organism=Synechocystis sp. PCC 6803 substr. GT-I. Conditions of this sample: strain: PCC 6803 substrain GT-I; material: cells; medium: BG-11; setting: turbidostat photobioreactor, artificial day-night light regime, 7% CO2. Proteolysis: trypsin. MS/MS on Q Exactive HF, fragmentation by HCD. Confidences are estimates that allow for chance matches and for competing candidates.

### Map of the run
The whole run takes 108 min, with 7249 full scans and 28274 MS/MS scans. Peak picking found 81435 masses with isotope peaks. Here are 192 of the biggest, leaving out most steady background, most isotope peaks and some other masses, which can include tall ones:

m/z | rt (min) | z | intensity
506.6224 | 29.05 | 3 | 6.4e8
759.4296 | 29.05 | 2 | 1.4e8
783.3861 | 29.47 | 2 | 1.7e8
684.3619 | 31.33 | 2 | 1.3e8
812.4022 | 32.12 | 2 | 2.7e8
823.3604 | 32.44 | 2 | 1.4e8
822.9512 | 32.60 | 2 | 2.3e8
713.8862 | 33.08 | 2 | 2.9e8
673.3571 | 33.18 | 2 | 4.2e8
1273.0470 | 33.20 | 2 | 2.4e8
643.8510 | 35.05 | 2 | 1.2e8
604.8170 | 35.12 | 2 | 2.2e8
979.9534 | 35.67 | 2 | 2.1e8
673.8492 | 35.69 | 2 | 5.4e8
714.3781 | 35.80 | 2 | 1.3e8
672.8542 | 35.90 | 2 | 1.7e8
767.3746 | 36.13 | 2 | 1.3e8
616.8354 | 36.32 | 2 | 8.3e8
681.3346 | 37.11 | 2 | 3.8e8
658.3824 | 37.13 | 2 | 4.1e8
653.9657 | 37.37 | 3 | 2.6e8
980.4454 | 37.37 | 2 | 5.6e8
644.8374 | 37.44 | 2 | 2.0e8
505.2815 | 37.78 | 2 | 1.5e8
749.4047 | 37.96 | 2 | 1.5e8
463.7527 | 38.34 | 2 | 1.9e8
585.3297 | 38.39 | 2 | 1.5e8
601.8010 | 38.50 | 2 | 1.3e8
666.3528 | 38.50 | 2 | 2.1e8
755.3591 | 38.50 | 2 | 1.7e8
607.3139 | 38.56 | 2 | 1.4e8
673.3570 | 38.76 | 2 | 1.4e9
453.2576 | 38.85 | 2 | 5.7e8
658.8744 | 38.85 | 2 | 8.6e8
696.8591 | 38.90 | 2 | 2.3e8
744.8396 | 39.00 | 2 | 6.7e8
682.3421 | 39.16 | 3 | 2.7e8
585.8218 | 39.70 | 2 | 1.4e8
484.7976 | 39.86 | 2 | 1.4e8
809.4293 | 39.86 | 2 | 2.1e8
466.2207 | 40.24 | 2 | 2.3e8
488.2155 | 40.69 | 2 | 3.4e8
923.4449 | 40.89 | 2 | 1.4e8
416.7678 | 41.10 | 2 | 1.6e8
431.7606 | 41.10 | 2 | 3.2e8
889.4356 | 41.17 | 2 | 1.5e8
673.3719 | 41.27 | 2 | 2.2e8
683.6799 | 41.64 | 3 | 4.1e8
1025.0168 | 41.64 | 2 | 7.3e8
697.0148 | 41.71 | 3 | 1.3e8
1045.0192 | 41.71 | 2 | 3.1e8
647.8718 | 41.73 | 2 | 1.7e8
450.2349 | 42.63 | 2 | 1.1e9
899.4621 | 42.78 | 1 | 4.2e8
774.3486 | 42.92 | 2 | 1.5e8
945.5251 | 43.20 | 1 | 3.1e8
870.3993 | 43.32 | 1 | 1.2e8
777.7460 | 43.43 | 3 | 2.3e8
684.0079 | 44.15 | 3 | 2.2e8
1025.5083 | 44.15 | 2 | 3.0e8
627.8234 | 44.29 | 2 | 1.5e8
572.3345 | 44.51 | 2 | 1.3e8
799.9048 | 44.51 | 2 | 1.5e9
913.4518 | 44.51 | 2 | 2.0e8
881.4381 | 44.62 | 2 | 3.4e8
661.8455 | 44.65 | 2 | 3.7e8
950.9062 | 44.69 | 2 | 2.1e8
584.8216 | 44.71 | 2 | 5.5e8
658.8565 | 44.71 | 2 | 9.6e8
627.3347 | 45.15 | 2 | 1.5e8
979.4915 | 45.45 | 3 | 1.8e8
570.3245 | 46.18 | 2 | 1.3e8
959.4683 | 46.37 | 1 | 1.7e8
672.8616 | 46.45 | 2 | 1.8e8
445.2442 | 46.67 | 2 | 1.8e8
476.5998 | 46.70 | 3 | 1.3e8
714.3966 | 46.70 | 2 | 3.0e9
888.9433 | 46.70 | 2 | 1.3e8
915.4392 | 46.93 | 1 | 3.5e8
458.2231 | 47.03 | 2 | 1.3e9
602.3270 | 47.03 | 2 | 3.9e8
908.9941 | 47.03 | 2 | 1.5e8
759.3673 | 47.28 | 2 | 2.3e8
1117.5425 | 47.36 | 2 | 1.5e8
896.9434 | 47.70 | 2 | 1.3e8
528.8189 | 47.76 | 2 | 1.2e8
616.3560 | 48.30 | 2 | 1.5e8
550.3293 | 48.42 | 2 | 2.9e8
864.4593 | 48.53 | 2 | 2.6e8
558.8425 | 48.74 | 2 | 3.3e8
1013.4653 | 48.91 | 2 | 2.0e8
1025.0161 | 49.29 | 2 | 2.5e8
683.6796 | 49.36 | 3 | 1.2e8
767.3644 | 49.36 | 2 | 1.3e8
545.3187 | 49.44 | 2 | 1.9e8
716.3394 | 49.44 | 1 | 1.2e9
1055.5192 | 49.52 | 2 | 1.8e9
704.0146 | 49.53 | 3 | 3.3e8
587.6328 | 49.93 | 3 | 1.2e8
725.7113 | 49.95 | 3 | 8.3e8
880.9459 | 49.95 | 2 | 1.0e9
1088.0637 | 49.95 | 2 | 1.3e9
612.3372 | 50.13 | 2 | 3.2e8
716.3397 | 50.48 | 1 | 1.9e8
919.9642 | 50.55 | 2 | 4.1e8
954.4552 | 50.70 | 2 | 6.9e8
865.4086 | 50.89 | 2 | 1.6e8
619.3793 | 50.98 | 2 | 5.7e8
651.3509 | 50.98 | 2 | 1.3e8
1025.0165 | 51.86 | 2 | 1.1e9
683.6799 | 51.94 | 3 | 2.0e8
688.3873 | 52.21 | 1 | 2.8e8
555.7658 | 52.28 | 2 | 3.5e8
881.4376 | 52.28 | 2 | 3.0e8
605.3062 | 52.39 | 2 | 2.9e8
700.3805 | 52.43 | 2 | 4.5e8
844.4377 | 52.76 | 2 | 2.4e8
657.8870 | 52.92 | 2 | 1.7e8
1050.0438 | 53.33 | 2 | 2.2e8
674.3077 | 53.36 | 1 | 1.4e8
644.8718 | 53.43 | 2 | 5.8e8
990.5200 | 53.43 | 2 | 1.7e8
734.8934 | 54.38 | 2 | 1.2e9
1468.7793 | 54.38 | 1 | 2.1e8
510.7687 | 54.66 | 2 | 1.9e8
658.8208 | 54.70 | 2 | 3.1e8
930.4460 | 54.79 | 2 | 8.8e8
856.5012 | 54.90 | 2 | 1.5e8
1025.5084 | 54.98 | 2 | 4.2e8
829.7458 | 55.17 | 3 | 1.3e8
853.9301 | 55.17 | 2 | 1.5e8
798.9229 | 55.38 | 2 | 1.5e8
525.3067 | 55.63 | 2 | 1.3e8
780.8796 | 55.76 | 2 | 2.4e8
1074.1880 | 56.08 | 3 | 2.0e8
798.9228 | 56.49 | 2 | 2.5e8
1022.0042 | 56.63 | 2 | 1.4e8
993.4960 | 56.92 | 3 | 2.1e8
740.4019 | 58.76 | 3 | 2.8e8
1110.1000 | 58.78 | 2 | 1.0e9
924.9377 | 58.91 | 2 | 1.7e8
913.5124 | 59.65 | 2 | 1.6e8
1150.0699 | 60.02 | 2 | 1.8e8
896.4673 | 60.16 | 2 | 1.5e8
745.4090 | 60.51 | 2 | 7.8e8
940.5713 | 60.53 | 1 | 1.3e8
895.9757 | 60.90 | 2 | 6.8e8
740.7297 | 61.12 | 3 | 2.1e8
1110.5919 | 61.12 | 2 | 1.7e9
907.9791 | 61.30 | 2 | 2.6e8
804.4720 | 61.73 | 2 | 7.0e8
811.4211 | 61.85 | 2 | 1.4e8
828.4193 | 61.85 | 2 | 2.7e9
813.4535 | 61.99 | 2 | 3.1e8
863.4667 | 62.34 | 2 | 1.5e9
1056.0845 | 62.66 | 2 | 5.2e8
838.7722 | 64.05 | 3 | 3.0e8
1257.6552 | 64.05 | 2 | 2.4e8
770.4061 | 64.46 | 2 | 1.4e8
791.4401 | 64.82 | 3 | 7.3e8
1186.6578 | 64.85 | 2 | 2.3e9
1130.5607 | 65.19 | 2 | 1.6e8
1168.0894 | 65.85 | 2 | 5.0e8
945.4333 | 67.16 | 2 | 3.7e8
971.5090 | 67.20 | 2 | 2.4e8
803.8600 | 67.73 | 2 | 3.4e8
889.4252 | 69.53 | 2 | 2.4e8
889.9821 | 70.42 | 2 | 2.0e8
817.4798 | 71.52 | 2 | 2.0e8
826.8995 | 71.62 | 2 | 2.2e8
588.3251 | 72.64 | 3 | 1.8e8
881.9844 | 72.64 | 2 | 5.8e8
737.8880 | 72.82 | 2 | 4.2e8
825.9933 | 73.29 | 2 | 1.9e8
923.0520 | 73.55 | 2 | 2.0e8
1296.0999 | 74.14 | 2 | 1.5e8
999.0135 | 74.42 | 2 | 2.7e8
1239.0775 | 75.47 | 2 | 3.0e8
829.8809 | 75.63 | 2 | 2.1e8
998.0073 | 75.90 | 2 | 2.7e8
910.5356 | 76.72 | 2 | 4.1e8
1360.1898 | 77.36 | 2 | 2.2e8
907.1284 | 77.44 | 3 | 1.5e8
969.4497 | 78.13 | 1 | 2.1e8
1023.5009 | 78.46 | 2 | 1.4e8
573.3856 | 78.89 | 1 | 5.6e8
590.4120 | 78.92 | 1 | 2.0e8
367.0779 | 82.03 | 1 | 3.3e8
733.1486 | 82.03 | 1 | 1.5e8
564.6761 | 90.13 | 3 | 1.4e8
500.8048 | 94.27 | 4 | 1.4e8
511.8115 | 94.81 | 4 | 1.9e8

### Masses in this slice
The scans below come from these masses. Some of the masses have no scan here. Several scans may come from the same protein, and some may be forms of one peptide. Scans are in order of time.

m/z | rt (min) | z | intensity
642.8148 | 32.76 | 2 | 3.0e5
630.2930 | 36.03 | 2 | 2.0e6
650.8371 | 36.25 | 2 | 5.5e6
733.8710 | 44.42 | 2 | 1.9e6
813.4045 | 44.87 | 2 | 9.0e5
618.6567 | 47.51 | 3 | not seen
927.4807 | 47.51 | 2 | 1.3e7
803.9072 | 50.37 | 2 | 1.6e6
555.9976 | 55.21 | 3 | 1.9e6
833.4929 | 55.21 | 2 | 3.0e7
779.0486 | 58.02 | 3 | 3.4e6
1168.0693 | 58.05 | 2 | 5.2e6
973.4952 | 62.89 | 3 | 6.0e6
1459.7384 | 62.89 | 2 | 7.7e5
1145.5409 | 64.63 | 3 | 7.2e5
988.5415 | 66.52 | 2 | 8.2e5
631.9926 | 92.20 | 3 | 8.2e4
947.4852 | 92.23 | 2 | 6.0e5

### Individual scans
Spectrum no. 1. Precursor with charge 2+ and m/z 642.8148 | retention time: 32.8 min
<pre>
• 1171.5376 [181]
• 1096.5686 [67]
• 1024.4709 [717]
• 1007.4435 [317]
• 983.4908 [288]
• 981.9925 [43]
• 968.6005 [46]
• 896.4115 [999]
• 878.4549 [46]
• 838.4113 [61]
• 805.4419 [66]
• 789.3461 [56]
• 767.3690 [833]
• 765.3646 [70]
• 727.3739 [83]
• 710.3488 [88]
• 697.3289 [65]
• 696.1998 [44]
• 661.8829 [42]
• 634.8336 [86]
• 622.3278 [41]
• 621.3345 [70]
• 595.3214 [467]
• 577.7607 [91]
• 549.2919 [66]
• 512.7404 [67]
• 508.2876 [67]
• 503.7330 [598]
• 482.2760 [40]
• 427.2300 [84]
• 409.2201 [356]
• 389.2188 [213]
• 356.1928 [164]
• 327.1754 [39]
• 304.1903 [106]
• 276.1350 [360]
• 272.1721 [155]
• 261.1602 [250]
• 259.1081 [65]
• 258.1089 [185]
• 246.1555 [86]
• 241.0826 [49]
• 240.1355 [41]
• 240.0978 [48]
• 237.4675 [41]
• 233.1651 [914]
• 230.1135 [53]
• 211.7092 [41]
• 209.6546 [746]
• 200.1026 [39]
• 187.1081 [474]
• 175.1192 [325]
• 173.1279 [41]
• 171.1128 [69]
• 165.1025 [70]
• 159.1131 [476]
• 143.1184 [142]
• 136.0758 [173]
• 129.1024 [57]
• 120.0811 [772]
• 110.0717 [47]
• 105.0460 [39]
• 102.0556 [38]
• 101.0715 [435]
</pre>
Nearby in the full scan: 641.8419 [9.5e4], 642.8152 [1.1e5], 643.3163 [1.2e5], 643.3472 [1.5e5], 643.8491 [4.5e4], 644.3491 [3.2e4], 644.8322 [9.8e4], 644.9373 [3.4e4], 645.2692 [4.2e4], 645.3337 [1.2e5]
Explained peaks:
- Q immonium, 101.0715
- E immonium, 102.0556
- F immonium, 120.0811
- Y immonium, 136.0758
- int. SV-CO, 159.1131
- y(1), 175.1192
- int. SV, 187.1081
- int. QE-CO, 230.1135
- a(2), 233.1651
- int. QE-H2O, 240.0978
- y(2), 246.1555
- int. QE, 258.1089
- b(2), 261.1602
- int. FQ, 276.1350
- b(3), 389.2188
- y(3), 409.2201
- y(9)-H2O(2+), 503.7330
- y(4), 508.2876
- y(9)(2+), 512.7404
- y(10)-NH3(2+), 577.7607
- y(5), 595.3214
- y(6), 710.3488
- y(7), 767.3690
- y(8), 896.4115
- y(9)-NH3, 1007.4435
- y(9), 1024.4709
- y(10), 1171.5376
Best hit: IFQEGDSVYAR, high, 99%
Protein: Cytochrome c biogenesis protein CcsB (ccsB, P73912)

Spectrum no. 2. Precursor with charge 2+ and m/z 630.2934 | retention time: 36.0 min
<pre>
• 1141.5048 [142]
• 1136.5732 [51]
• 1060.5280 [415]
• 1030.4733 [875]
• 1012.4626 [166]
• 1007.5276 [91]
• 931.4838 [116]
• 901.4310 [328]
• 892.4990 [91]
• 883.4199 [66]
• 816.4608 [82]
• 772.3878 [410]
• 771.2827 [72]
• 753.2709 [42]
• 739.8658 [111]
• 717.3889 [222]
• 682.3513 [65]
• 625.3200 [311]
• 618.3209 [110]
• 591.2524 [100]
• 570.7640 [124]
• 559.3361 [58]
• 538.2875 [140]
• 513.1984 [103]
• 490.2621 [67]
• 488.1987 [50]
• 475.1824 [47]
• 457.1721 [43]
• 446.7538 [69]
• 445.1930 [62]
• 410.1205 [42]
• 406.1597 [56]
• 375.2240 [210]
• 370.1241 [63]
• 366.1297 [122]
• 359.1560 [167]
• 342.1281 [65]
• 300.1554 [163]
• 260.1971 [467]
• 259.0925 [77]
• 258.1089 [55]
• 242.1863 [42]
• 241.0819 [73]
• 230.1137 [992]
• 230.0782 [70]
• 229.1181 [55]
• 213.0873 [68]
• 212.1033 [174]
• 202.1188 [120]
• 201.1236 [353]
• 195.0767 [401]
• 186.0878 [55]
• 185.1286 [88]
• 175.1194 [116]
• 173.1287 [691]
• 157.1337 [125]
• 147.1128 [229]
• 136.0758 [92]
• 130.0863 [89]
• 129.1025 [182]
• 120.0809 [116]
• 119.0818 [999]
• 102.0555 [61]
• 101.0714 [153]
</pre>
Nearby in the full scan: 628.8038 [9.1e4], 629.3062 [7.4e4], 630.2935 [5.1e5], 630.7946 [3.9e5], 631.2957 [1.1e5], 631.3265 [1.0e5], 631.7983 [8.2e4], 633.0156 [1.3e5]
Explained peaks:
- Q immonium, 101.0714
- E immonium, 102.0555
- F immonium, 120.0809
- y(1)-H2O, 129.1025
- y(1)-NH3, 130.0863
- Y immonium, 136.0758
- y(1), 147.1128
- int. DL-CO, 201.1236
- a(2), 202.1188
- b(2)-H2O, 212.1033
- b(2)-NH3, 213.0873
- int. DL, 229.1181
- b(2), 230.1137
- int. EE-H2O, 241.0819
- y(2)-H2O, 242.1863
- int. QE, 258.1089
- int. EE, 259.0925
- y(2), 260.1971
- b(3)-NH3, 342.1281
- b(3), 359.1560
- int. SYD, 366.1297
- y(3), 375.2240
- int. EEF, 406.1597
- b(4), 488.1987
- int. FSYD, 513.1984
- y(4), 538.2875
- y(9)-H2O(2+), 570.7640
- y(5), 625.3200
- y(6), 772.3878
- y(7)-H2O, 883.4199
- y(7), 901.4310
- y(8)-H2O, 1012.4626
- y(8), 1030.4733
- y(9)-NH3, 1141.5048
Best hit: TQEEFSYDLK, high, 99%
Protein: ATP-binding protein (rfbB, P74730)

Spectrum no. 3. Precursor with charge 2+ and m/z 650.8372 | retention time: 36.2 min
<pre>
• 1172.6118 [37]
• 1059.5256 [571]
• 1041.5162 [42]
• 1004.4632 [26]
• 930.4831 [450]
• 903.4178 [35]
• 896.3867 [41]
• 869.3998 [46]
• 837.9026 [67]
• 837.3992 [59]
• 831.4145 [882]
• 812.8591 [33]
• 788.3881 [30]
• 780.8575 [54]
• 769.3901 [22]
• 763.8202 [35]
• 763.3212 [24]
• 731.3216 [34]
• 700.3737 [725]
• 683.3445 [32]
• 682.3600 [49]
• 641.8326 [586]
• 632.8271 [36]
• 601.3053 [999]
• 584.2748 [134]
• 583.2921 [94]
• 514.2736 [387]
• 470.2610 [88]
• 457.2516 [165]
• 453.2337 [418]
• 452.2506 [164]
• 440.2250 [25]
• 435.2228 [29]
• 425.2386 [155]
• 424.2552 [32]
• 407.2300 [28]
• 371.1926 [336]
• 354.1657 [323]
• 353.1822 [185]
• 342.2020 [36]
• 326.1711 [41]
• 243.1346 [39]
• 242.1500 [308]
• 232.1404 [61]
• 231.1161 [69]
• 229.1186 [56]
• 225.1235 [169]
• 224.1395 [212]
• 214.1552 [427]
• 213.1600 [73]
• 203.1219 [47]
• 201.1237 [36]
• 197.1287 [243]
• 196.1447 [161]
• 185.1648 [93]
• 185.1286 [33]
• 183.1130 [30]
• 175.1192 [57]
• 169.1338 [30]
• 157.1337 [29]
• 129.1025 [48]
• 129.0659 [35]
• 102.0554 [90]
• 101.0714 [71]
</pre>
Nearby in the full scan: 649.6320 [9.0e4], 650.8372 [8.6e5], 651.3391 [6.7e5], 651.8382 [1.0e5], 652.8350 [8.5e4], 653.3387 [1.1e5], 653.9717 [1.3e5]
Explained peaks:
- a(1), 101.0714
- E immonium, 102.0554
- int. GA, 129.0659
- y(1), 175.1192
- int. EV-CO, 201.1237
- int. VM-CO, 203.1219
- a(2), 214.1552
- b(2)-H2O, 224.1395
- b(2)-NH3, 225.1235
- int. EV, 229.1186
- int. VM, 231.1161
- y(2), 232.1404
- b(2), 242.1500
- int. LE, 243.1346
- int. LEV, 342.2020
- b(3)-H2O, 353.1822
- b(3)-NH3, 354.1657
- b(3), 371.1926
- y(5)-NH3, 440.2250
- b(4)-H2O, 452.2506
- b(4)-NH3, 453.2337
- y(5), 457.2516
- b(4), 470.2610
- y(6), 514.2736
- b(5)-H2O, 583.2921
- b(5)-NH3, 584.2748
- b(5), 601.3053
- prec-H2O(2+), 641.8326
- b(6)-H2O, 682.3600
- b(6)-NH3, 683.3445
- b(6), 700.3737
- b(7)-H2O, 769.3901
- y(9), 831.4145
- y(10), 930.4831
- y(11)-H2O, 1041.5162
- y(11), 1059.5256
- y(12), 1172.6118
Best hit: QLEVMVSGPGAGR, high, 99%
Protein: Small ribosomal subunit protein uS11 (rpsK, P73298)

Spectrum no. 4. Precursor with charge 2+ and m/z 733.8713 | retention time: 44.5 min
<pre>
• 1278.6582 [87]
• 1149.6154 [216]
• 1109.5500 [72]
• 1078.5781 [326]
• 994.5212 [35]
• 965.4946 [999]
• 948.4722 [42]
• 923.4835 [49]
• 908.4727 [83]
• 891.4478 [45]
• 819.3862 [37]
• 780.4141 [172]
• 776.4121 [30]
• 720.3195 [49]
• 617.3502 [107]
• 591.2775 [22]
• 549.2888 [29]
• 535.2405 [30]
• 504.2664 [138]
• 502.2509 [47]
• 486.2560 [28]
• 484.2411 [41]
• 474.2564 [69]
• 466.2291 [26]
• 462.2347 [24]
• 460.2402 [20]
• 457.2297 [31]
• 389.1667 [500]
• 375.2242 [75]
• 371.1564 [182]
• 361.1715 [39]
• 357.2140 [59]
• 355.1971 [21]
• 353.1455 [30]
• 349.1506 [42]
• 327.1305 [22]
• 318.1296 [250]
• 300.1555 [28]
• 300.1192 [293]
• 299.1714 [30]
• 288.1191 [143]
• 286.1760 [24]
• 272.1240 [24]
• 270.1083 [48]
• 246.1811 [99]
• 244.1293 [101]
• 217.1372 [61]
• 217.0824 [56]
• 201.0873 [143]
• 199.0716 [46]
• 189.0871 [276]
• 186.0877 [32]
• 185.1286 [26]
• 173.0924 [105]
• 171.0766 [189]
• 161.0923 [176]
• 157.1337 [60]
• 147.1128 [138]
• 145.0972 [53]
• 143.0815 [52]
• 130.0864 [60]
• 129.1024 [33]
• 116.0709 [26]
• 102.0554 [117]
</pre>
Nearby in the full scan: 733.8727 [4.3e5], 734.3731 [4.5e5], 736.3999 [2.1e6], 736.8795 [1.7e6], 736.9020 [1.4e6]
Explained peaks:
- E immonium, 102.0554
- y(1)-H2O, 129.1024
- y(1)-NH3, 130.0864
- y(1), 147.1128
- int. AI-CO, 157.1337
- a(2), 161.0923
- b(2)-H2O, 171.0766
- int. AI, 185.1286
- int. GQ, 186.0877
- b(2), 189.0871
- int. SE-H2O, 199.0716
- int. EA, 201.0873
- int. SE, 217.0824
- y(2), 246.1811
- int. SEA-H2O, 270.1083
- int. SEA, 288.1191
- int. IGQ, 299.1714
- b(3)-H2O, 300.1192
- b(3), 318.1296
- int. GQY, 349.1506
- y(3)-H2O, 357.2140
- a(4), 361.1715
- b(4)-H2O, 371.1564
- y(3), 375.2242
- b(4), 389.1667
- int. IGQY, 462.2347
- a(5), 474.2564
- b(5)-H2O, 484.2411
- y(4)-H2O, 486.2560
- b(5), 502.2509
- y(4), 504.2664
- int. YLEE, 535.2405
- y(5), 617.3502
- y(6), 780.4141
- y(7)-NH3, 891.4478
- y(7), 908.4727
- y(8)-NH3, 948.4722
- y(8), 965.4946
- y(9), 1078.5781
- y(10), 1149.6154
- y(11), 1278.6582
Best hit: TSEAIGQYLEEVK, high, 99%
Protein: ATP-binding protein (rfbB, P74730)
Further peaks fit a co-eluting peptide: TAALDAFQVSDTVK (2+), giving b(2) 173.0924, b(3) 244.1293, y(5) 549.2888, y(7) 776.4121, y(8) 923.4835, y(9) 994.5212, y(10) 1109.5500

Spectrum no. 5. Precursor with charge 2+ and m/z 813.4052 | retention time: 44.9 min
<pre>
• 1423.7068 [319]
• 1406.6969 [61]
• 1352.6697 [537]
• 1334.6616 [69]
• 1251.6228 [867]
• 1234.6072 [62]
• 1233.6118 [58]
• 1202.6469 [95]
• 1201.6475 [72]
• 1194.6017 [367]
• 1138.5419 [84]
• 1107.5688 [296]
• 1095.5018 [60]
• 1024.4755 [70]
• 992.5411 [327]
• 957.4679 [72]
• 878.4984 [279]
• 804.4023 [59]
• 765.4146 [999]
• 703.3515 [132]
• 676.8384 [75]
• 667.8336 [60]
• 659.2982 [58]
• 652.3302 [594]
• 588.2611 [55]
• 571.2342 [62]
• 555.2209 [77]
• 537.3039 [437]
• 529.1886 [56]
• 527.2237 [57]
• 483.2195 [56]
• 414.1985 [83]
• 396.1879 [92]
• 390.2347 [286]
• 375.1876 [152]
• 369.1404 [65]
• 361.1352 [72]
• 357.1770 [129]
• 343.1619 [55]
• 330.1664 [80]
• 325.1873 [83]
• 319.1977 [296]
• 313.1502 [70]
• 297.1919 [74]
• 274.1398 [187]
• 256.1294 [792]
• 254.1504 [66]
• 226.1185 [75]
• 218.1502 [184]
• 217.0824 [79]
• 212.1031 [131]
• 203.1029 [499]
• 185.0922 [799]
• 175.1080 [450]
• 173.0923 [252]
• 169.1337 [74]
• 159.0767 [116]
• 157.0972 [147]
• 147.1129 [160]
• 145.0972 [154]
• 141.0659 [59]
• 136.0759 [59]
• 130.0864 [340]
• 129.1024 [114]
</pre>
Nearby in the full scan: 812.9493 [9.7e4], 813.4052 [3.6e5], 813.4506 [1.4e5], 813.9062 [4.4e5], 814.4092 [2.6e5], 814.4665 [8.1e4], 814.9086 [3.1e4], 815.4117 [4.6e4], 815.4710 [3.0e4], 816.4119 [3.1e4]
Explained peaks:
- y(1)-H2O, 129.1024
- y(1)-NH3, 130.0864
- int. TG-H2O, 141.0659
- int. TA-CO, 145.0972
- y(1), 147.1129
- int. TG, 159.0767
- int. TA, 173.0923
- a(2), 175.1080
- b(2)-H2O, 185.0922
- b(2), 203.1029
- y(2), 218.1502
- b(3)-H2O, 256.1294
- b(3), 274.1398
- y(3), 319.1977
- int. N[+0.9840]NI, 343.1619
- b(4)-H2O, 357.1770
- int. TGSN[+0.9840], 361.1352
- b(4), 375.1876
- y(4), 390.2347
- b(5)-H2O, 414.1985
- y(5), 537.3039
- y(6), 652.3302
- y(13)-H2O(2+), 667.8336
- y(13)(2+), 676.8384
- y(14)-H2O(2+), 703.3515
- y(7), 765.4146
- prec-H2O(2+), 804.4023
- y(8), 878.4984
- y(9), 992.5411
- y(10), 1107.5688
- y(11), 1194.6017
- y(12)-H2O, 1233.6118
- y(12)-H2O isotope, 1234.6072
- y(12), 1251.6228
- y(13)-H2O, 1334.6616
- y(13), 1352.6697
- y(14), 1423.7068
Best hit: TTATGSN[+0.9840]NIIDFATAK, high, 98%
Protein: Uncharacterized thylakoid-associated protein sll0982 (sll0982, P73152)

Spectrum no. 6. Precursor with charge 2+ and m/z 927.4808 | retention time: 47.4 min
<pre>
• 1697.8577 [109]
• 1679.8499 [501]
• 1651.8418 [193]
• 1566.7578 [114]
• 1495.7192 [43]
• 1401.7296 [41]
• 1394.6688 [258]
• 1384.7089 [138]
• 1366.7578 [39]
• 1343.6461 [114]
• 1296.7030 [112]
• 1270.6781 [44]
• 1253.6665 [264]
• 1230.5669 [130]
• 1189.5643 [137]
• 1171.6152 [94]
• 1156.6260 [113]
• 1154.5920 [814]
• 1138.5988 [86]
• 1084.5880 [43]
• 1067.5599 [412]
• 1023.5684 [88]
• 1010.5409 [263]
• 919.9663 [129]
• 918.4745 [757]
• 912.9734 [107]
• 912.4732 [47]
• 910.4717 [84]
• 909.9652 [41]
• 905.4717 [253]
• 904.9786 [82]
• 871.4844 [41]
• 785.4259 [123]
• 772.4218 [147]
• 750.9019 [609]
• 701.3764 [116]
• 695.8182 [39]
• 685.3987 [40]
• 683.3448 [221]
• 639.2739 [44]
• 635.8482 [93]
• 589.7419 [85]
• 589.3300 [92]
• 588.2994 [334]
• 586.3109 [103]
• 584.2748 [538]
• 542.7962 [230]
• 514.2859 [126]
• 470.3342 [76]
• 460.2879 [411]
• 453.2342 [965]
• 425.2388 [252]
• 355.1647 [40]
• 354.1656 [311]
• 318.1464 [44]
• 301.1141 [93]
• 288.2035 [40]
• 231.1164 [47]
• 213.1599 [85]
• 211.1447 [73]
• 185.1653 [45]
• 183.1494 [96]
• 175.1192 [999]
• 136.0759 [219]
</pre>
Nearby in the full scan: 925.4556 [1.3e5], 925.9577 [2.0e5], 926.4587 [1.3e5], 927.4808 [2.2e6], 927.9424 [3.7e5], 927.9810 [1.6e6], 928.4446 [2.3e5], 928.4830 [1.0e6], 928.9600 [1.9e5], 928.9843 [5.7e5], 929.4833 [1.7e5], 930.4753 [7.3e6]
Explained peaks:
- y(1), 175.1192
- int. VM, 231.1164
- y(2), 288.2035
- int. MVS, 318.1464
- b(3), 354.1656
- a(4), 425.2388
- b(4), 453.2342
- y(4), 460.2879
- y(10)(2+), 514.2859
- y(11)(2+), 542.7962
- b(5), 584.2748
- y(12)(2+), 586.3109
- y(5), 589.3300
- y(13)(2+), 635.8482
- b(6), 683.3448
- y(15)(2+), 750.9019
- y(7)-NH3, 785.4259
- prec-H2O(2+), 918.4745
- y(10)-NH3, 1010.5409
- y(11)-NH3, 1067.5599
- y(11), 1084.5880
- y(12)-NH3, 1154.5920
- y(12), 1171.6152
- y(13)-NH3, 1253.6665
- y(13), 1270.6781
- y(14)-NH3, 1384.7089
- b(14), 1394.6688
- y(14), 1401.7296
- b(15), 1495.7192
- b(16), 1566.7578
- a(17), 1651.8418
- b(17), 1679.8499
Best hit: [-17.0265]-QLEVMVSGPGAGRETAIR, high, 99%
Protein: Small ribosomal subunit protein uS11 (rpsK, P73298)

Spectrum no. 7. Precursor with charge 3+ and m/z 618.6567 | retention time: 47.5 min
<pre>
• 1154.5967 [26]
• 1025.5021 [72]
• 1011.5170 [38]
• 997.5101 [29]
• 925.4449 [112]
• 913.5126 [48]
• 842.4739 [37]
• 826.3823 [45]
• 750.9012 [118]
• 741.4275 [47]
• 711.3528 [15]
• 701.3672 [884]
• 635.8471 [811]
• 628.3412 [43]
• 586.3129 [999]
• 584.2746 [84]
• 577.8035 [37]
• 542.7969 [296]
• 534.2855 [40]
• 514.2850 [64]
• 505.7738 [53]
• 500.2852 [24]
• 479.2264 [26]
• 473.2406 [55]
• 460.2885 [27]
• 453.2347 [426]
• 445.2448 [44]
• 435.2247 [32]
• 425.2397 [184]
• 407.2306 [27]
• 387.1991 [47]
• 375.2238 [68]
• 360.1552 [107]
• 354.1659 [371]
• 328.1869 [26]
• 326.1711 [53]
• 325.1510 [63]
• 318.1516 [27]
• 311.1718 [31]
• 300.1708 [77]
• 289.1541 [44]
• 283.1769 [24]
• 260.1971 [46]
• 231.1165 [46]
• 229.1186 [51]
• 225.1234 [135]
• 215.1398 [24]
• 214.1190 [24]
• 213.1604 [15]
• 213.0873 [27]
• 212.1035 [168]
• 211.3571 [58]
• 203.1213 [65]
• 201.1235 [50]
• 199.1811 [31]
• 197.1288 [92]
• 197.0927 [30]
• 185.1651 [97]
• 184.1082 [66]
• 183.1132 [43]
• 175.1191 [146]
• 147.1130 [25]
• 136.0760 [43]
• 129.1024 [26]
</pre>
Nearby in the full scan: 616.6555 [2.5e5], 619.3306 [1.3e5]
The same neutral mass as scan 6, in a different charge state and at about the same time. Recurring here: that scan's b(5), y(1), y(4), y(10)(2+), y(11)(2+), y(12)(2+), y(13)(2+) and y(15)(2+).
Explained peaks:
- y(1), 175.1191
- a(2), 197.1288
- int. EV-CO, 201.1235
- int. VM-CO, 203.1213
- int. GPG, 212.1035
- b(2), 225.1234
- int. EV, 229.1186
- int. VM, 231.1165
- a(3), 326.1711
- b(3), 354.1659
- int. RET, 387.1991
- a(4), 425.2397
- b(4)-H2O, 435.2247
- b(4), 453.2347
- y(4), 460.2885
- int. LEVM, 473.2406
- y(10)-NH3(2+), 505.7738
- y(10)(2+), 514.2850
- y(11)-NH3(2+), 534.2855
- y(11)(2+), 542.7969
- y(12)-NH3(2+), 577.8035
- b(5), 584.2746
- y(12)(2+), 586.3129
- y(13)(2+), 635.8471
- y(14)(2+), 701.3672
- y(15)(2+), 750.9012
- y(12)-NH3, 1154.5967
Best hit: [-17.0265]-QLEVMVSGPGAGRETAIR, high, 99%
Protein: Small ribosomal subunit protein uS11 (rpsK, P73298)

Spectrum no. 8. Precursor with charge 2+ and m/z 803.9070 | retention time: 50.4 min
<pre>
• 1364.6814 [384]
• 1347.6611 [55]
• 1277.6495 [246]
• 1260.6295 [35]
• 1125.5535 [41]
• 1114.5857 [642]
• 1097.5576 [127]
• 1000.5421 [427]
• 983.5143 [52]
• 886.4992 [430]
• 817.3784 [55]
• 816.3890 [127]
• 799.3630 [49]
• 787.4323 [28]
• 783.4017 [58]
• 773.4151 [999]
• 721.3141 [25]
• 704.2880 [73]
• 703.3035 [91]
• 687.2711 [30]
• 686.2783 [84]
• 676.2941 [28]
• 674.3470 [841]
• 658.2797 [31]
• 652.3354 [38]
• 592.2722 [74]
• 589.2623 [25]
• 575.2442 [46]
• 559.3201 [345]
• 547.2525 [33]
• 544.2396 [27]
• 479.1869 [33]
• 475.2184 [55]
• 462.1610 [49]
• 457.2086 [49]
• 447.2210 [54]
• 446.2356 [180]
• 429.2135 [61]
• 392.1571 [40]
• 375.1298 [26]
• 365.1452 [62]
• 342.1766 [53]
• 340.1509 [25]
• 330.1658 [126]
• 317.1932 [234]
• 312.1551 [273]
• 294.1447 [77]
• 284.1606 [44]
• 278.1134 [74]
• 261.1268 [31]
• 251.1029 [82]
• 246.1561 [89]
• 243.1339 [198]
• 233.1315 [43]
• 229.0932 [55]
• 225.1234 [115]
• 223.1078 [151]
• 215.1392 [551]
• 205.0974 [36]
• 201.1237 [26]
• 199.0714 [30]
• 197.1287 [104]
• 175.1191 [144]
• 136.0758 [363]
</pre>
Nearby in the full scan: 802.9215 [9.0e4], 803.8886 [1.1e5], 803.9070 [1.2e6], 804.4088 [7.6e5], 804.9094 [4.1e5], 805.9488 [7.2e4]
Explained peaks:
- Y immonium, 136.0758
- y(1), 175.1191
- int. LS, 201.1237
- a(2), 215.1392
- int. SY-CO, 223.1078
- b(2)-H2O, 225.1234
- int. NN, 229.0932
- b(2), 243.1339
- y(2), 246.1561
- int. SY, 251.1029
- int. YN, 278.1134
- b(3)-H2O, 312.1551
- y(3), 317.1932
- b(3), 330.1658
- int. NNL, 342.1766
- int. SYN, 365.1452
- int. YNN, 392.1571
- y(4)-NH3, 429.2135
- y(4), 446.2356
- b(4)-H2O, 475.2184
- int. SYNN, 479.1869
- y(5), 559.3201
- b(5)-H2O, 589.2623
- y(6), 674.3470
- b(6)-H2O, 703.3035
- b(6)-NH3, 704.2880
- b(6), 721.3141
- y(7), 773.4151
- b(7)-H2O, 816.3890
- b(7)-NH3, 817.3784
- y(8), 886.4992
- y(9)-NH3, 983.5143
- y(9), 1000.5421
- y(10)-NH3, 1097.5576
- y(10), 1114.5857
- y(11)-NH3, 1260.6295
- y(11), 1277.6495
- y(12)-NH3, 1347.6611
- y(12), 1364.6814
Best hit: ELSYNNLVDLEAAR, high, 99%
Protein: Bifunctional purine biosynthesis protein PurH (purH, P74741)

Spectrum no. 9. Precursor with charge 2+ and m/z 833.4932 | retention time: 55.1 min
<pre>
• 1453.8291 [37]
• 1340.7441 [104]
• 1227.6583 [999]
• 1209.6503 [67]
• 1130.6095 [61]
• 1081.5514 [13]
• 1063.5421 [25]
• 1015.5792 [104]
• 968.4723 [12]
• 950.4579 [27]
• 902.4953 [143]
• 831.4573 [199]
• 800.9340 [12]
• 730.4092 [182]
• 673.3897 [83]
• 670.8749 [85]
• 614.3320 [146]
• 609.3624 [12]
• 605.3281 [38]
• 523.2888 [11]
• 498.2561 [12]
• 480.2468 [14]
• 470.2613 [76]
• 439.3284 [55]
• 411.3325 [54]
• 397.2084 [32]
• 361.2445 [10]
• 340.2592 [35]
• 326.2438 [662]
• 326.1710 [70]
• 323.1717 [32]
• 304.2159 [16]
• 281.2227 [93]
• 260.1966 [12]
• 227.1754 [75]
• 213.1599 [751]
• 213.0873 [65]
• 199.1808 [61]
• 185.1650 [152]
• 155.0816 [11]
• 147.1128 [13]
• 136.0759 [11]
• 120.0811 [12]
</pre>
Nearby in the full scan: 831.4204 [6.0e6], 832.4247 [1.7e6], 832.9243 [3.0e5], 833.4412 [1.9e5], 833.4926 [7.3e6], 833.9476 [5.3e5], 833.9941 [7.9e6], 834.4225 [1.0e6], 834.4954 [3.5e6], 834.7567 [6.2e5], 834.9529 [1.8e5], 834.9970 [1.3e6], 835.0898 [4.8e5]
Explained peaks:
- y(1), 147.1128
- int. GP, 155.0816
- a(2), 185.1650
- int. LI-CO, 199.1808
- int. PD, 213.0873
- b(2), 213.1599
- int. LI, 227.1754
- y(2), 260.1966
- int. LPD, 326.1710
- b(3), 326.2438
- int. LIL, 340.2592
- y(3), 361.2445
- int. PDLA, 397.2084
- a(4), 411.3325
- b(4), 439.3284
- int. PDLAT, 498.2561
- y(12)-H2O(2+), 605.3281
- y(12)(2+), 614.3320
- y(13)(2+), 670.8749
- y(6), 673.3897
- y(7), 730.4092
- y(8), 831.4573
- y(9), 902.4953
- y(10), 1015.5792
- y(11), 1130.6095
- y(12)-H2O, 1209.6503
- y(12), 1227.6583
- y(13), 1340.7441
- y(14), 1453.8291
Best hit: VLILPDLATGPSQTIK, high, 99%
Protein: Bifunctional purine biosynthesis protein PurH (purH, P74741)

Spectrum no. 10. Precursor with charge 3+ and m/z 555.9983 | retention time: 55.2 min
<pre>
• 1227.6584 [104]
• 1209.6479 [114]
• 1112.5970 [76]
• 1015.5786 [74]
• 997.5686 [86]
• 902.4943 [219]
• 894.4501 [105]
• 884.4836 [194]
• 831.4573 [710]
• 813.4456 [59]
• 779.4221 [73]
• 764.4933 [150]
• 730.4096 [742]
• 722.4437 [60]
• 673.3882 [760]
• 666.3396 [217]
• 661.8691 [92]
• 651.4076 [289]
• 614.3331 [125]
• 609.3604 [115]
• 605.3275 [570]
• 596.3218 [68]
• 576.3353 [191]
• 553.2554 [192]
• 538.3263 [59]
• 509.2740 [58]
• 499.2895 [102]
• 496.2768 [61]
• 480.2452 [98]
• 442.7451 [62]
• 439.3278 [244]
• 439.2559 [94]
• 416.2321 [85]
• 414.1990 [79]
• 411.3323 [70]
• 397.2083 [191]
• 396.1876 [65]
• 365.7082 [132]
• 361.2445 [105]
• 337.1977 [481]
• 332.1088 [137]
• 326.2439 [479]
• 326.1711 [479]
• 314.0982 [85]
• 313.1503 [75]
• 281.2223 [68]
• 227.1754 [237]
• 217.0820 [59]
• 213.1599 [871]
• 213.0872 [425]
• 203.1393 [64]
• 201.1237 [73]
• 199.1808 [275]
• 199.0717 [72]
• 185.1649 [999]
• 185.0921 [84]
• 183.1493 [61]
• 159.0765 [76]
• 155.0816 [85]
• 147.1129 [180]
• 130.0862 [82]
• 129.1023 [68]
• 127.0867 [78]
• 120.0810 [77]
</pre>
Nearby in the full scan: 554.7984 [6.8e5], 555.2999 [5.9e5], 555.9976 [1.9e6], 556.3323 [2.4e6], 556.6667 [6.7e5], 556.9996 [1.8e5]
The same neutral mass as scan 9, in a different charge state and at about the same time. Recurring here: that scan's y(3), y(6), y(7), y(8), y(9), y(10), y(12) and y(12)(2+).
Explained peaks:
- int. GP-CO, 127.0867
- y(1)-H2O, 129.1023
- y(1)-NH3, 130.0862
- y(1), 147.1129
- int. GP, 155.0816
- int. TG, 159.0765
- int. PS, 185.0921
- a(2), 185.1649
- int. LI-CO, 199.1808
- int. PD, 213.0872
- b(2), 213.1599
- int. LI, 227.1754
- int. PSQ, 313.1503
- int. LPD, 326.1711
- b(3), 326.2439
- y(6)(2+), 337.1977
- y(3), 361.2445
- y(7)(2+), 365.7082
- int. PDLA, 397.2083
- a(4), 411.3323
- int. PSQT, 414.1990
- y(8)(2+), 416.2321
- int. ILPD, 439.2559
- b(4), 439.3278
- y(9)-H2O(2+), 442.7451
- y(10)-H2O(2+), 499.2895
- y(5), 576.3353
- y(12)-H2O(2+), 605.3275
- y(12)(2+), 614.3331
- b(6), 651.4076
- y(13)-H2O(2+), 661.8691
- y(6), 673.3882
- y(7), 730.4096
- b(7), 764.4933
- y(8)-H2O, 813.4456
- y(8), 831.4573
- y(9)-H2O, 884.4836
- y(9), 902.4943
- y(10)-H2O, 997.5686
- y(10), 1015.5786
- y(11)-H2O, 1112.5970
- y(12)-H2O, 1209.6479
- y(12), 1227.6584
Best hit: VLILPDLATGPSQTIK, high, 99%
Protein: Bifunctional purine biosynthesis protein PurH (purH, P74741)

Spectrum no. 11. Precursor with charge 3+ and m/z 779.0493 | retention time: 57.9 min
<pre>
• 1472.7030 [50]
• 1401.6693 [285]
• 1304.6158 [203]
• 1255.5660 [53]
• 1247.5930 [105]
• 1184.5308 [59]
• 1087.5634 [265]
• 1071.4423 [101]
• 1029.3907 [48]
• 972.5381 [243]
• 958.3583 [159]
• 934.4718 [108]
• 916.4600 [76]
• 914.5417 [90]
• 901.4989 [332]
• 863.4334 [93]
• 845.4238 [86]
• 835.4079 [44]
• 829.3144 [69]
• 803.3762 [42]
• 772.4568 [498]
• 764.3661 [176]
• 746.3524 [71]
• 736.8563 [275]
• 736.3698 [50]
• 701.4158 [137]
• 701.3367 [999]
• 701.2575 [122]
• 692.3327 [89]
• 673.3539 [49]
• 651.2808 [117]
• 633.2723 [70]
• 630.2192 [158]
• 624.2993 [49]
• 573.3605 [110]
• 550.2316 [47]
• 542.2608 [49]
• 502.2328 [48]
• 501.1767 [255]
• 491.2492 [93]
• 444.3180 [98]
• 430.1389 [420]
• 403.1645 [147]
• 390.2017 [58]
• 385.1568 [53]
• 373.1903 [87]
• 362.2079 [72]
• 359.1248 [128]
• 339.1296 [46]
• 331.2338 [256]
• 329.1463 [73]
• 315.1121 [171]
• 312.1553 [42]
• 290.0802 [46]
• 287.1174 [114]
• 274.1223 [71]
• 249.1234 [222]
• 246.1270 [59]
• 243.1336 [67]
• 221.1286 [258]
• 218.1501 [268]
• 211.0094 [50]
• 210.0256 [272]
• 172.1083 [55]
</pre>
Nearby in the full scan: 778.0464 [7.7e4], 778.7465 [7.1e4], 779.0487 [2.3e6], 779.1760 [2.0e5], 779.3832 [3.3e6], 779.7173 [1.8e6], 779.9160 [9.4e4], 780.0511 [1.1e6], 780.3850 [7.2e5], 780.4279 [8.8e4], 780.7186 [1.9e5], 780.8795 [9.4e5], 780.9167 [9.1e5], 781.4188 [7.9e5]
Explained peaks:
- y(2), 218.1501
- a(2), 221.1286
- int. LE, 243.1336
- int. C[+57.0215]I-CO, 246.1270
- b(2), 249.1234
- int. C[+57.0215]I, 274.1223
- int. EC[+57.0215], 290.0802
- int. PGC[+57.0215], 315.1121
- int. EAQ, 329.1463
- y(3), 331.2338
- b(3), 362.2079
- int. C[+57.0215]IV, 373.1903
- int. LEC[+57.0215]-H2O, 385.1568
- int. FLE, 390.2017
- int. LEC[+57.0215], 403.1645
- int. PGC[+57.0215]D, 430.1389
- y(4), 444.3180
- b(4), 491.2492
- int. PGC[+57.0215]DA, 501.1767
- int. EC[+57.0215]IV, 502.2328
- int. FLEC[+57.0215], 550.2316
- y(5), 573.3605
- y(11)(2+), 624.2993
- int. PGC[+57.0215]DAE, 630.2192
- b(5)-H2O, 633.2723
- b(5), 651.2808
- y(13)-H2O(2+), 692.3327
- y(13)(2+), 701.3367
- y(6), 701.4158
- a(6), 736.3698
- y(14)(2+), 736.8563
- b(6)-H2O, 746.3524
- b(6), 764.3661
- y(7), 772.4568
- b(7)-H2O, 845.4238
- b(7), 863.4334
- y(8), 901.4989
- b(8)-H2O, 916.4600
- b(8), 934.4718
- y(9), 972.5381
- y(10), 1087.5634
- y(11), 1247.5930
- y(12), 1304.6158
- y(13), 1401.6693
- y(14), 1472.7030
Best hit: TFLEC[+57.0215]IVAPGC[+57.0215]DAEAQEILAK, high, 99%
Protein: Bifunctional purine biosynthesis protein PurH (purH, P74741)

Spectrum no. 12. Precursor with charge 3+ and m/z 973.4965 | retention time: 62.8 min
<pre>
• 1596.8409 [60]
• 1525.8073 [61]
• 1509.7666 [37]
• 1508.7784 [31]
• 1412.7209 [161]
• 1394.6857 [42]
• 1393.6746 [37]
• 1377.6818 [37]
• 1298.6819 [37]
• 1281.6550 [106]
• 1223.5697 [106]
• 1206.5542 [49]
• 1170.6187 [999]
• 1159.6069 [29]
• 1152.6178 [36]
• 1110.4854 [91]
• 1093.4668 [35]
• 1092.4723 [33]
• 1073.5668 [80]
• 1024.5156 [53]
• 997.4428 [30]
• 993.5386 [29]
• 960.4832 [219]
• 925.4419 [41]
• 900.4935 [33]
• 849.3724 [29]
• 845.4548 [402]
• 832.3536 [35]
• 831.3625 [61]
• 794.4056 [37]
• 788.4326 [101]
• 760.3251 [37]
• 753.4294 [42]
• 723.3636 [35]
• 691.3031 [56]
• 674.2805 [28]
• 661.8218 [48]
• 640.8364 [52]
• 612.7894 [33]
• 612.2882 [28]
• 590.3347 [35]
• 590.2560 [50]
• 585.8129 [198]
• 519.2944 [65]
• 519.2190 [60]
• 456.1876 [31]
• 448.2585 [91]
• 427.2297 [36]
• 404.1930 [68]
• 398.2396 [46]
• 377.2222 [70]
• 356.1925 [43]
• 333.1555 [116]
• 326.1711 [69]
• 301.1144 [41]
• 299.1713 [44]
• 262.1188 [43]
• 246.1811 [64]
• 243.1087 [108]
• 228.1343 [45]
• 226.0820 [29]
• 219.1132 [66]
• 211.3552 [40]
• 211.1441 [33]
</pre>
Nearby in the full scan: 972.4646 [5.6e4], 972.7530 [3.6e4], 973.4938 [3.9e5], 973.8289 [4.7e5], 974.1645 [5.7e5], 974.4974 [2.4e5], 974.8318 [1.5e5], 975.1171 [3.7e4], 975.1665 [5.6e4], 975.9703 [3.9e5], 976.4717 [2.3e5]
Explained peaks:
- int. PL, 211.1441
- b(2), 219.1132
- int. LN, 228.1343
- int. NQ, 243.1087
- y(2), 246.1811
- int. FN, 262.1188
- int. ALN, 299.1713
- int. NAD, 301.1144
- int. PLD, 326.1711
- b(3), 333.1555
- int. LNQ, 356.1925
- y(3), 377.2222
- int. VALN, 398.2396
- b(4), 404.1930
- int. ALNQ, 427.2297
- y(4), 448.2585
- b(5), 519.2190
- y(5), 519.2944
- y(12)(2+), 585.8129
- b(6), 590.2560
- y(6), 590.3347
- y(13)-H2O(2+), 640.8364
- b(7)-NH3, 674.2805
- b(7), 691.3031
- b(8)-H2O, 760.3251
- y(8), 788.4326
- b(9)-H2O, 831.3625
- b(9)-NH3, 832.3536
- y(9), 845.4548
- b(9), 849.3724
- y(10), 960.4832
- y(11), 1073.5668
- b(12)-H2O, 1092.4723
- b(12)-NH3, 1093.4668
- b(12), 1110.4854
- y(12)-H2O, 1152.6178
- y(12), 1170.6187
- b(13), 1223.5697
- y(13)-NH3, 1281.6550
- y(13), 1298.6819
- b(15), 1393.6746
- b(15) isotope, 1394.6857
- y(14), 1412.7209
- y(15)-NH3, 1508.7784
- y(15), 1525.8073
- y(16), 1596.8409
Best hit: AFNADATSAFGGIVALNQPLDGPTAAAMVK, high, 99%
Protein: Bifunctional purine biosynthesis protein PurH (purH, P74741)

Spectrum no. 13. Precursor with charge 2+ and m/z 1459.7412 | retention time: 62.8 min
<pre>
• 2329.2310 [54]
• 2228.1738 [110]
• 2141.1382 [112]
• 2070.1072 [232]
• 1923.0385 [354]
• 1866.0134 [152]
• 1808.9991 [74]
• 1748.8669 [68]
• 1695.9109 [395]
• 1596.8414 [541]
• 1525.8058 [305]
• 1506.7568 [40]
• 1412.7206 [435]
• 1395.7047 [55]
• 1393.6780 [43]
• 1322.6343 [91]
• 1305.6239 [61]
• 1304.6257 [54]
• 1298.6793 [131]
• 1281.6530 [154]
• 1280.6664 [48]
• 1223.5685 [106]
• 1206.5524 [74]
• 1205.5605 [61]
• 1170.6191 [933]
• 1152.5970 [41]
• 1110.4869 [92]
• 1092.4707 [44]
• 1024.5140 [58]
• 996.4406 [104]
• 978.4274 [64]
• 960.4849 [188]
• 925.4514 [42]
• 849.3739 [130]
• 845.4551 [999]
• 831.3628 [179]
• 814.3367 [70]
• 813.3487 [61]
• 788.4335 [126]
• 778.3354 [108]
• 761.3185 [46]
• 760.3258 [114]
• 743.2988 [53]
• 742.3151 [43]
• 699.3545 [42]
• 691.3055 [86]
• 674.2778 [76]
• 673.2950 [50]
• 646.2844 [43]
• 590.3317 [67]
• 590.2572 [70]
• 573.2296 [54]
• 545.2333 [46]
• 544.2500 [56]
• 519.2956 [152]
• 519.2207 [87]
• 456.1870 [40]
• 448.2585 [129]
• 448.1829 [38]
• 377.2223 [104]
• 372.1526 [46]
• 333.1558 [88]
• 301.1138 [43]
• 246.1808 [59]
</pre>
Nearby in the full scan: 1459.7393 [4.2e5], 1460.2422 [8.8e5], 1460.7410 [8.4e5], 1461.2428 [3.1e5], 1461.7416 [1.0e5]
Same neutral mass as scan 12, at another charge and at about the same time. Recurring here: that scan's y(8), y(9), y(10), y(12), y(13), y(14), y(15) and y(16).
Explained peaks:
- y(2), 246.1808
- int. NAD, 301.1138
- b(3), 333.1558
- int. NADA, 372.1526
- y(3), 377.2223
- int. FNAD, 448.1829
- y(4), 448.2585
- b(5), 519.2207
- y(5), 519.2956
- b(6)-NH3, 573.2296
- b(6), 590.2572
- y(6), 590.3317
- b(7)-H2O, 673.2950
- b(7)-NH3, 674.2778
- b(7), 691.3055
- b(8)-H2O, 760.3258
- b(8), 778.3354
- y(8), 788.4335
- b(9)-H2O, 831.3628
- y(9), 845.4551
- b(9), 849.3739
- y(10), 960.4849
- b(10)-H2O, 978.4274
- b(10), 996.4406
- b(12)-H2O, 1092.4707
- b(12), 1110.4869
- y(12), 1170.6191
- b(13)-H2O, 1205.5605
- b(13)-NH3, 1206.5524
- b(13), 1223.5685
- y(13)-H2O, 1280.6664
- y(13)-NH3, 1281.6530
- y(13), 1298.6793
- b(14)-H2O, 1304.6257
- b(14)-H2O isotope, 1305.6239
- b(14), 1322.6343
- b(15), 1393.6780
- y(14)-NH3, 1395.7047
- y(14), 1412.7206
- b(16), 1506.7568
- y(15), 1525.8058
- y(16), 1596.8414
- y(17), 1695.9109
- b(18), 1748.8669
- y(18), 1808.9991
- y(19), 1866.0134
- y(20), 1923.0385
- y(21), 2070.1072
- y(22), 2141.1382
- y(23), 2228.1738
- y(24), 2329.2310
Best hit: AFNADATSAFGGIVALNQPLDGPTAAAMVK, high, 99%
Protein: Bifunctional purine biosynthesis protein PurH (purH, P74741)

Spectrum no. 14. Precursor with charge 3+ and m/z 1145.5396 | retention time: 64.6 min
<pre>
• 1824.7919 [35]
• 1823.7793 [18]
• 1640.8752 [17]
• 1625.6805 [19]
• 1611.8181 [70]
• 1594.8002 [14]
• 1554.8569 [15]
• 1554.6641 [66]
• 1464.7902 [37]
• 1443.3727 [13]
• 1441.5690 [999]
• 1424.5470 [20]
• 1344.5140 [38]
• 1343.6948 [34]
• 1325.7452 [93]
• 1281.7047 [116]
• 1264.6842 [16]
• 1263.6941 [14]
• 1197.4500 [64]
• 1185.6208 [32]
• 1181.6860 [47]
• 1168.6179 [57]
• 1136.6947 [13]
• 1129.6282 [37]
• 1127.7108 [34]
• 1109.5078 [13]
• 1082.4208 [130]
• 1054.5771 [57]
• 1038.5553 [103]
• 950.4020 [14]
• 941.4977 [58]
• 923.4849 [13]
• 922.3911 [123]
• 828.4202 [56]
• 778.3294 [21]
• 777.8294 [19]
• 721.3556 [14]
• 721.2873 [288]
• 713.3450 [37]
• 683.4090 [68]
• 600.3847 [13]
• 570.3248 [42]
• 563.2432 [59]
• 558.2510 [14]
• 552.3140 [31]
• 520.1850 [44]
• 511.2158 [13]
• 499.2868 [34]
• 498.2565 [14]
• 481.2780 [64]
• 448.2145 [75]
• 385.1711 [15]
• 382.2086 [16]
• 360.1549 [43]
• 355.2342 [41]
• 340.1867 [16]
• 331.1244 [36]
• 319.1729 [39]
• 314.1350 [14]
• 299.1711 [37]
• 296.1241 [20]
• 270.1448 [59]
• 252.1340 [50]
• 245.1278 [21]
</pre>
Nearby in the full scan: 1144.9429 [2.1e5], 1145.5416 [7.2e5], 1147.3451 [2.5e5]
Explained peaks:
- int. PF, 245.1278
- int. PTA-H2O, 252.1340
- int. PTA, 270.1448
- int. DPT-H2O, 296.1241
- b(3), 299.1711
- int. DPT, 314.1350
- y(3), 319.1729
- y(6)-NH3(2+), 331.1244
- int. PFD, 360.1549
- b(4)-H2O, 382.2086
- int. DPTA, 385.1711
- y(4), 448.2145
- b(5)-H2O, 481.2780
- b(5), 499.2868
- int. PFDC[+57.0215], 520.1850
- b(6)-H2O, 552.3140
- y(5), 563.2432
- b(6), 570.3248
- b(7), 683.4090
- y(12)(2+), 721.2873
- y(13)(2+), 777.8294
- y(13)(2+) isotope, 778.3294
- y(8), 922.3911
- b(9)-H2O, 923.4849
- b(9), 941.4977
- b(10), 1054.5771
- y(9), 1082.4208
- b(11), 1168.6179
- y(10), 1197.4500
- b(12)-H2O, 1263.6941
- b(12)-NH3, 1264.6842
- b(12), 1281.7047
- y(11), 1344.5140
- y(12)-NH3, 1424.5470
- y(12), 1441.5690
- y(13), 1554.6641
- b(15)-NH3, 1594.8002
- b(15), 1611.8181
- y(14), 1625.6805
- y(16), 1823.7793
- y(16) isotope, 1824.7919
Best hit: LGQTVAIEELNISQDPTAIPFDC[+57.0215]PFDDEGSR, high, 99%
Protein: PmbA protein (pmbA, P73501)

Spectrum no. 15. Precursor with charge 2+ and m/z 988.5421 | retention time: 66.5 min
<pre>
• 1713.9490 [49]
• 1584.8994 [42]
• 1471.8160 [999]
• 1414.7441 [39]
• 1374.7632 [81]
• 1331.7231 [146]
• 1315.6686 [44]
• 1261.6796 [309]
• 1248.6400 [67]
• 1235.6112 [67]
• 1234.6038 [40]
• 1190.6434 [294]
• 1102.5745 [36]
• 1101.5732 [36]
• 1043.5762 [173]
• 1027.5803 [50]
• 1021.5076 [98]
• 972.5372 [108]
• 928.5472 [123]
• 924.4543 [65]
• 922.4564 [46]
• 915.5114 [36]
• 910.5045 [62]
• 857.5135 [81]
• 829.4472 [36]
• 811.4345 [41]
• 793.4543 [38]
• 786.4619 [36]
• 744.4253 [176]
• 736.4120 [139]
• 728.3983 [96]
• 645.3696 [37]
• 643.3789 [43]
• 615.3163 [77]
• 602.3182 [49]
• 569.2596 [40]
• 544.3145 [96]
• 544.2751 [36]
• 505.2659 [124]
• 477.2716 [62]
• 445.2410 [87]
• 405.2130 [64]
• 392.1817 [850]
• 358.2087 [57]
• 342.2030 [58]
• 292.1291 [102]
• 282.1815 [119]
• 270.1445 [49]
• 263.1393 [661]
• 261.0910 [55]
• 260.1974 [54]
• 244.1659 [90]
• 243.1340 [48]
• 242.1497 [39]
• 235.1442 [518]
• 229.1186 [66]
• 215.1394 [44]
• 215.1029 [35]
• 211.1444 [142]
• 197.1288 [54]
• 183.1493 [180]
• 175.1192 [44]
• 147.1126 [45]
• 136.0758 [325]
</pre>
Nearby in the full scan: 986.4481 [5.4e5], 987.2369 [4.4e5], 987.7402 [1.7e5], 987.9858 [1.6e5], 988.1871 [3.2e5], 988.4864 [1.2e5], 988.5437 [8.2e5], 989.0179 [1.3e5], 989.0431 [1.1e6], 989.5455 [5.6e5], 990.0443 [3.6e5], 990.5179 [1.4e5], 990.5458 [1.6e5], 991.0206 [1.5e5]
Explained peaks:
- Y immonium, 136.0758
- y(1), 147.1126
- int. LP-CO, 183.1493
- int. IT-H2O, 197.1288
- int. LP, 211.1444
- int. IT, 215.1394
- int. VE, 229.1186
- a(2), 235.1442
- int. EL, 243.1340
- y(2), 244.1659
- b(2), 263.1393
- int. PIA, 282.1815
- int. VEL, 342.2030
- y(3), 358.2087
- b(3), 392.1817
- y(4), 445.2410
- a(4), 477.2716
- b(4), 505.2659
- int. PIAFD, 544.2751
- y(5), 544.3145
- b(5), 602.3182
- int. PIAFDA, 615.3163
- y(6), 643.3789
- y(14)(2+), 736.4120
- y(7), 744.4253
- y(8), 857.5135
- y(9), 928.5472
- y(10), 1043.5762
- y(11), 1190.6434
- y(12), 1261.6796
- y(13), 1374.7632
- y(14), 1471.8160
- y(15), 1584.8994
- y(16), 1713.9490
Best hit: YVELPIAFDAITVVSNPK, high, 99%
Protein: Protein SphX (sphX, Q55200)

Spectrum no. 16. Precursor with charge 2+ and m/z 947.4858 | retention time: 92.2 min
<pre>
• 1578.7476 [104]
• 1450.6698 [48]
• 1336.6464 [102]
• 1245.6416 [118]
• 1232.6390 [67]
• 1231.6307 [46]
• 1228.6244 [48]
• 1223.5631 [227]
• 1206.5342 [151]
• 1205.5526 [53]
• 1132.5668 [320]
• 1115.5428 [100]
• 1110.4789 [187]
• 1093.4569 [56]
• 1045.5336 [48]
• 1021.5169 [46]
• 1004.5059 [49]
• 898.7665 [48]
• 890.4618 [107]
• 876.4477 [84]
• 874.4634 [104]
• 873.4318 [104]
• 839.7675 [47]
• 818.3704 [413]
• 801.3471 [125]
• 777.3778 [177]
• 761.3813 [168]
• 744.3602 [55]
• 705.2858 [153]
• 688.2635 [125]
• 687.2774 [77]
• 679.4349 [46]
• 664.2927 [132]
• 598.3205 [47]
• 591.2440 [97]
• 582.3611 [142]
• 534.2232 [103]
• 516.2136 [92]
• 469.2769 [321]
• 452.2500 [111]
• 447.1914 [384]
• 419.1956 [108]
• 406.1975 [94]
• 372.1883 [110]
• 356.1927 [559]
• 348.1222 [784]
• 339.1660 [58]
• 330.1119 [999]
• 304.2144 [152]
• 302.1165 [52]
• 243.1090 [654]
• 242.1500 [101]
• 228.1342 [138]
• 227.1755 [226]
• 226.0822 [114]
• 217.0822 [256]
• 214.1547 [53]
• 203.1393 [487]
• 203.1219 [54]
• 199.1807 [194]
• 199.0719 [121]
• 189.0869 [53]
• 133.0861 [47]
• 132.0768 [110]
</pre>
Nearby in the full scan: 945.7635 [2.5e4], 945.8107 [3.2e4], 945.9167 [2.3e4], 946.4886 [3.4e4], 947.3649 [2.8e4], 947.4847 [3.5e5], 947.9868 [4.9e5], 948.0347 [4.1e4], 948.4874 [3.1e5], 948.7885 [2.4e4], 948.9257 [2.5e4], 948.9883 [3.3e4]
Explained peaks:
- a(2), 189.0869
- b(2)-H2O, 199.0719
- int. LL-CO, 199.1807
- y(2), 203.1393
- int. QI-CO, 214.1547
- b(2), 217.0822
- int. LL, 227.1755
- int. NI, 228.1342
- int. QI, 242.1500
- int. NQ, 243.1090
- b(3)-H2O, 330.1119
- b(3), 348.1222
- int. LNQ, 356.1927
- int. SGNI, 372.1883
- int. IYE, 406.1975
- a(4), 419.1956
- b(4), 447.1914
- int. LLNQ, 469.2769
- b(5)-H2O, 516.2136
- b(5), 534.2232
- b(6), 591.2440
- b(7)-H2O, 687.2774
- b(7)-NH3, 688.2635
- b(7), 705.2858
- b(8)-NH3, 801.3471
- b(8), 818.3704
- b(10)-NH3, 1093.4569
- b(10), 1110.4789
- b(11)-H2O, 1205.5526
- b(11)-NH3, 1206.5342
- b(11), 1223.5631
- b(12), 1336.6464
- b(14), 1578.7476
Best hit: DTMVSGNIYELLNQIIA, high, 99%
Protein: PmbA protein (pmbA, P73501)

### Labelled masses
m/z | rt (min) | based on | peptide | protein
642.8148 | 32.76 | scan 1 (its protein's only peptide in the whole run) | IFQEGDSVYAR | ccsB (rests on one peptide)
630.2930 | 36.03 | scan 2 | TQEEFSYDLK | rfbB
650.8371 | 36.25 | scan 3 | QLEVMVSGPGAGR | rpsK
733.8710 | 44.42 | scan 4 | TSEAIGQYLEEVK | rfbB
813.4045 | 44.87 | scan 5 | TTATGSN[+0.9840]NIIDFATAK | sll0982
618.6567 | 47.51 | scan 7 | [-17.0265]-QLEVMVSGPGAGRETAIR | rpsK
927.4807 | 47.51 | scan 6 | [-17.0265]-QLEVMVSGPGAGRETAIR | rpsK
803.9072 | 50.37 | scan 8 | ELSYNNLVDLEAAR | purH
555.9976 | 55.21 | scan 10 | VLILPDLATGPSQTIK | purH
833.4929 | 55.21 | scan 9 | VLILPDLATGPSQTIK | purH
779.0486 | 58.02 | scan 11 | TFLEC[+57.0215]IVAPGC[+57.0215]DAEAQEILAK | purH
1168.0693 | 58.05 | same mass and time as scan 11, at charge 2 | TFLEC[+57.0215]IVAPGC[+57.0215]DAEAQEILAK | purH
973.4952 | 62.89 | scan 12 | AFNADATSAFGGIVALNQPLDGPTAAAMVK | purH
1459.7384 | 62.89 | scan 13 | AFNADATSAFGGIVALNQPLDGPTAAAMVK | purH
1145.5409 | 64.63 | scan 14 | LGQTVAIEELNISQDPTAIPFDC[+57.0215]PFDDEGSR | pmbA
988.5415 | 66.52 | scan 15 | YVELPIAFDAITVVSNPK | sphX
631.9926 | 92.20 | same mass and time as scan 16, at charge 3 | DTMVSGNIYELLNQIIA | pmbA
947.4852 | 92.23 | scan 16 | DTMVSGNIYELLNQIIA | pmbA

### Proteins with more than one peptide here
- Scans 2 and 4: 2 peptides of ATP-binding protein (rfbB, P74730). These scans cover residues 16-25 and 233-245 of its 254 residues.
- Scans 3, 6 and 7: 2 peptides of Small ribosomal subunit protein uS11 (rpsK, P73298). These scans cover residues 82-99 of its 130 residues.
- Scans 8, 9, 10, 11, 12 and 13: 4 peptides of Bifunctional purine biosynthesis protein PurH (purH, P74741). These scans cover residues 244-257, 294-344 and 350-365 of its 511 residues.
- Scans 14 and 16: 2 peptides of PmbA protein (pmbA, P73501). These scans cover residues 250-280 and 386-402 of its 427 residues.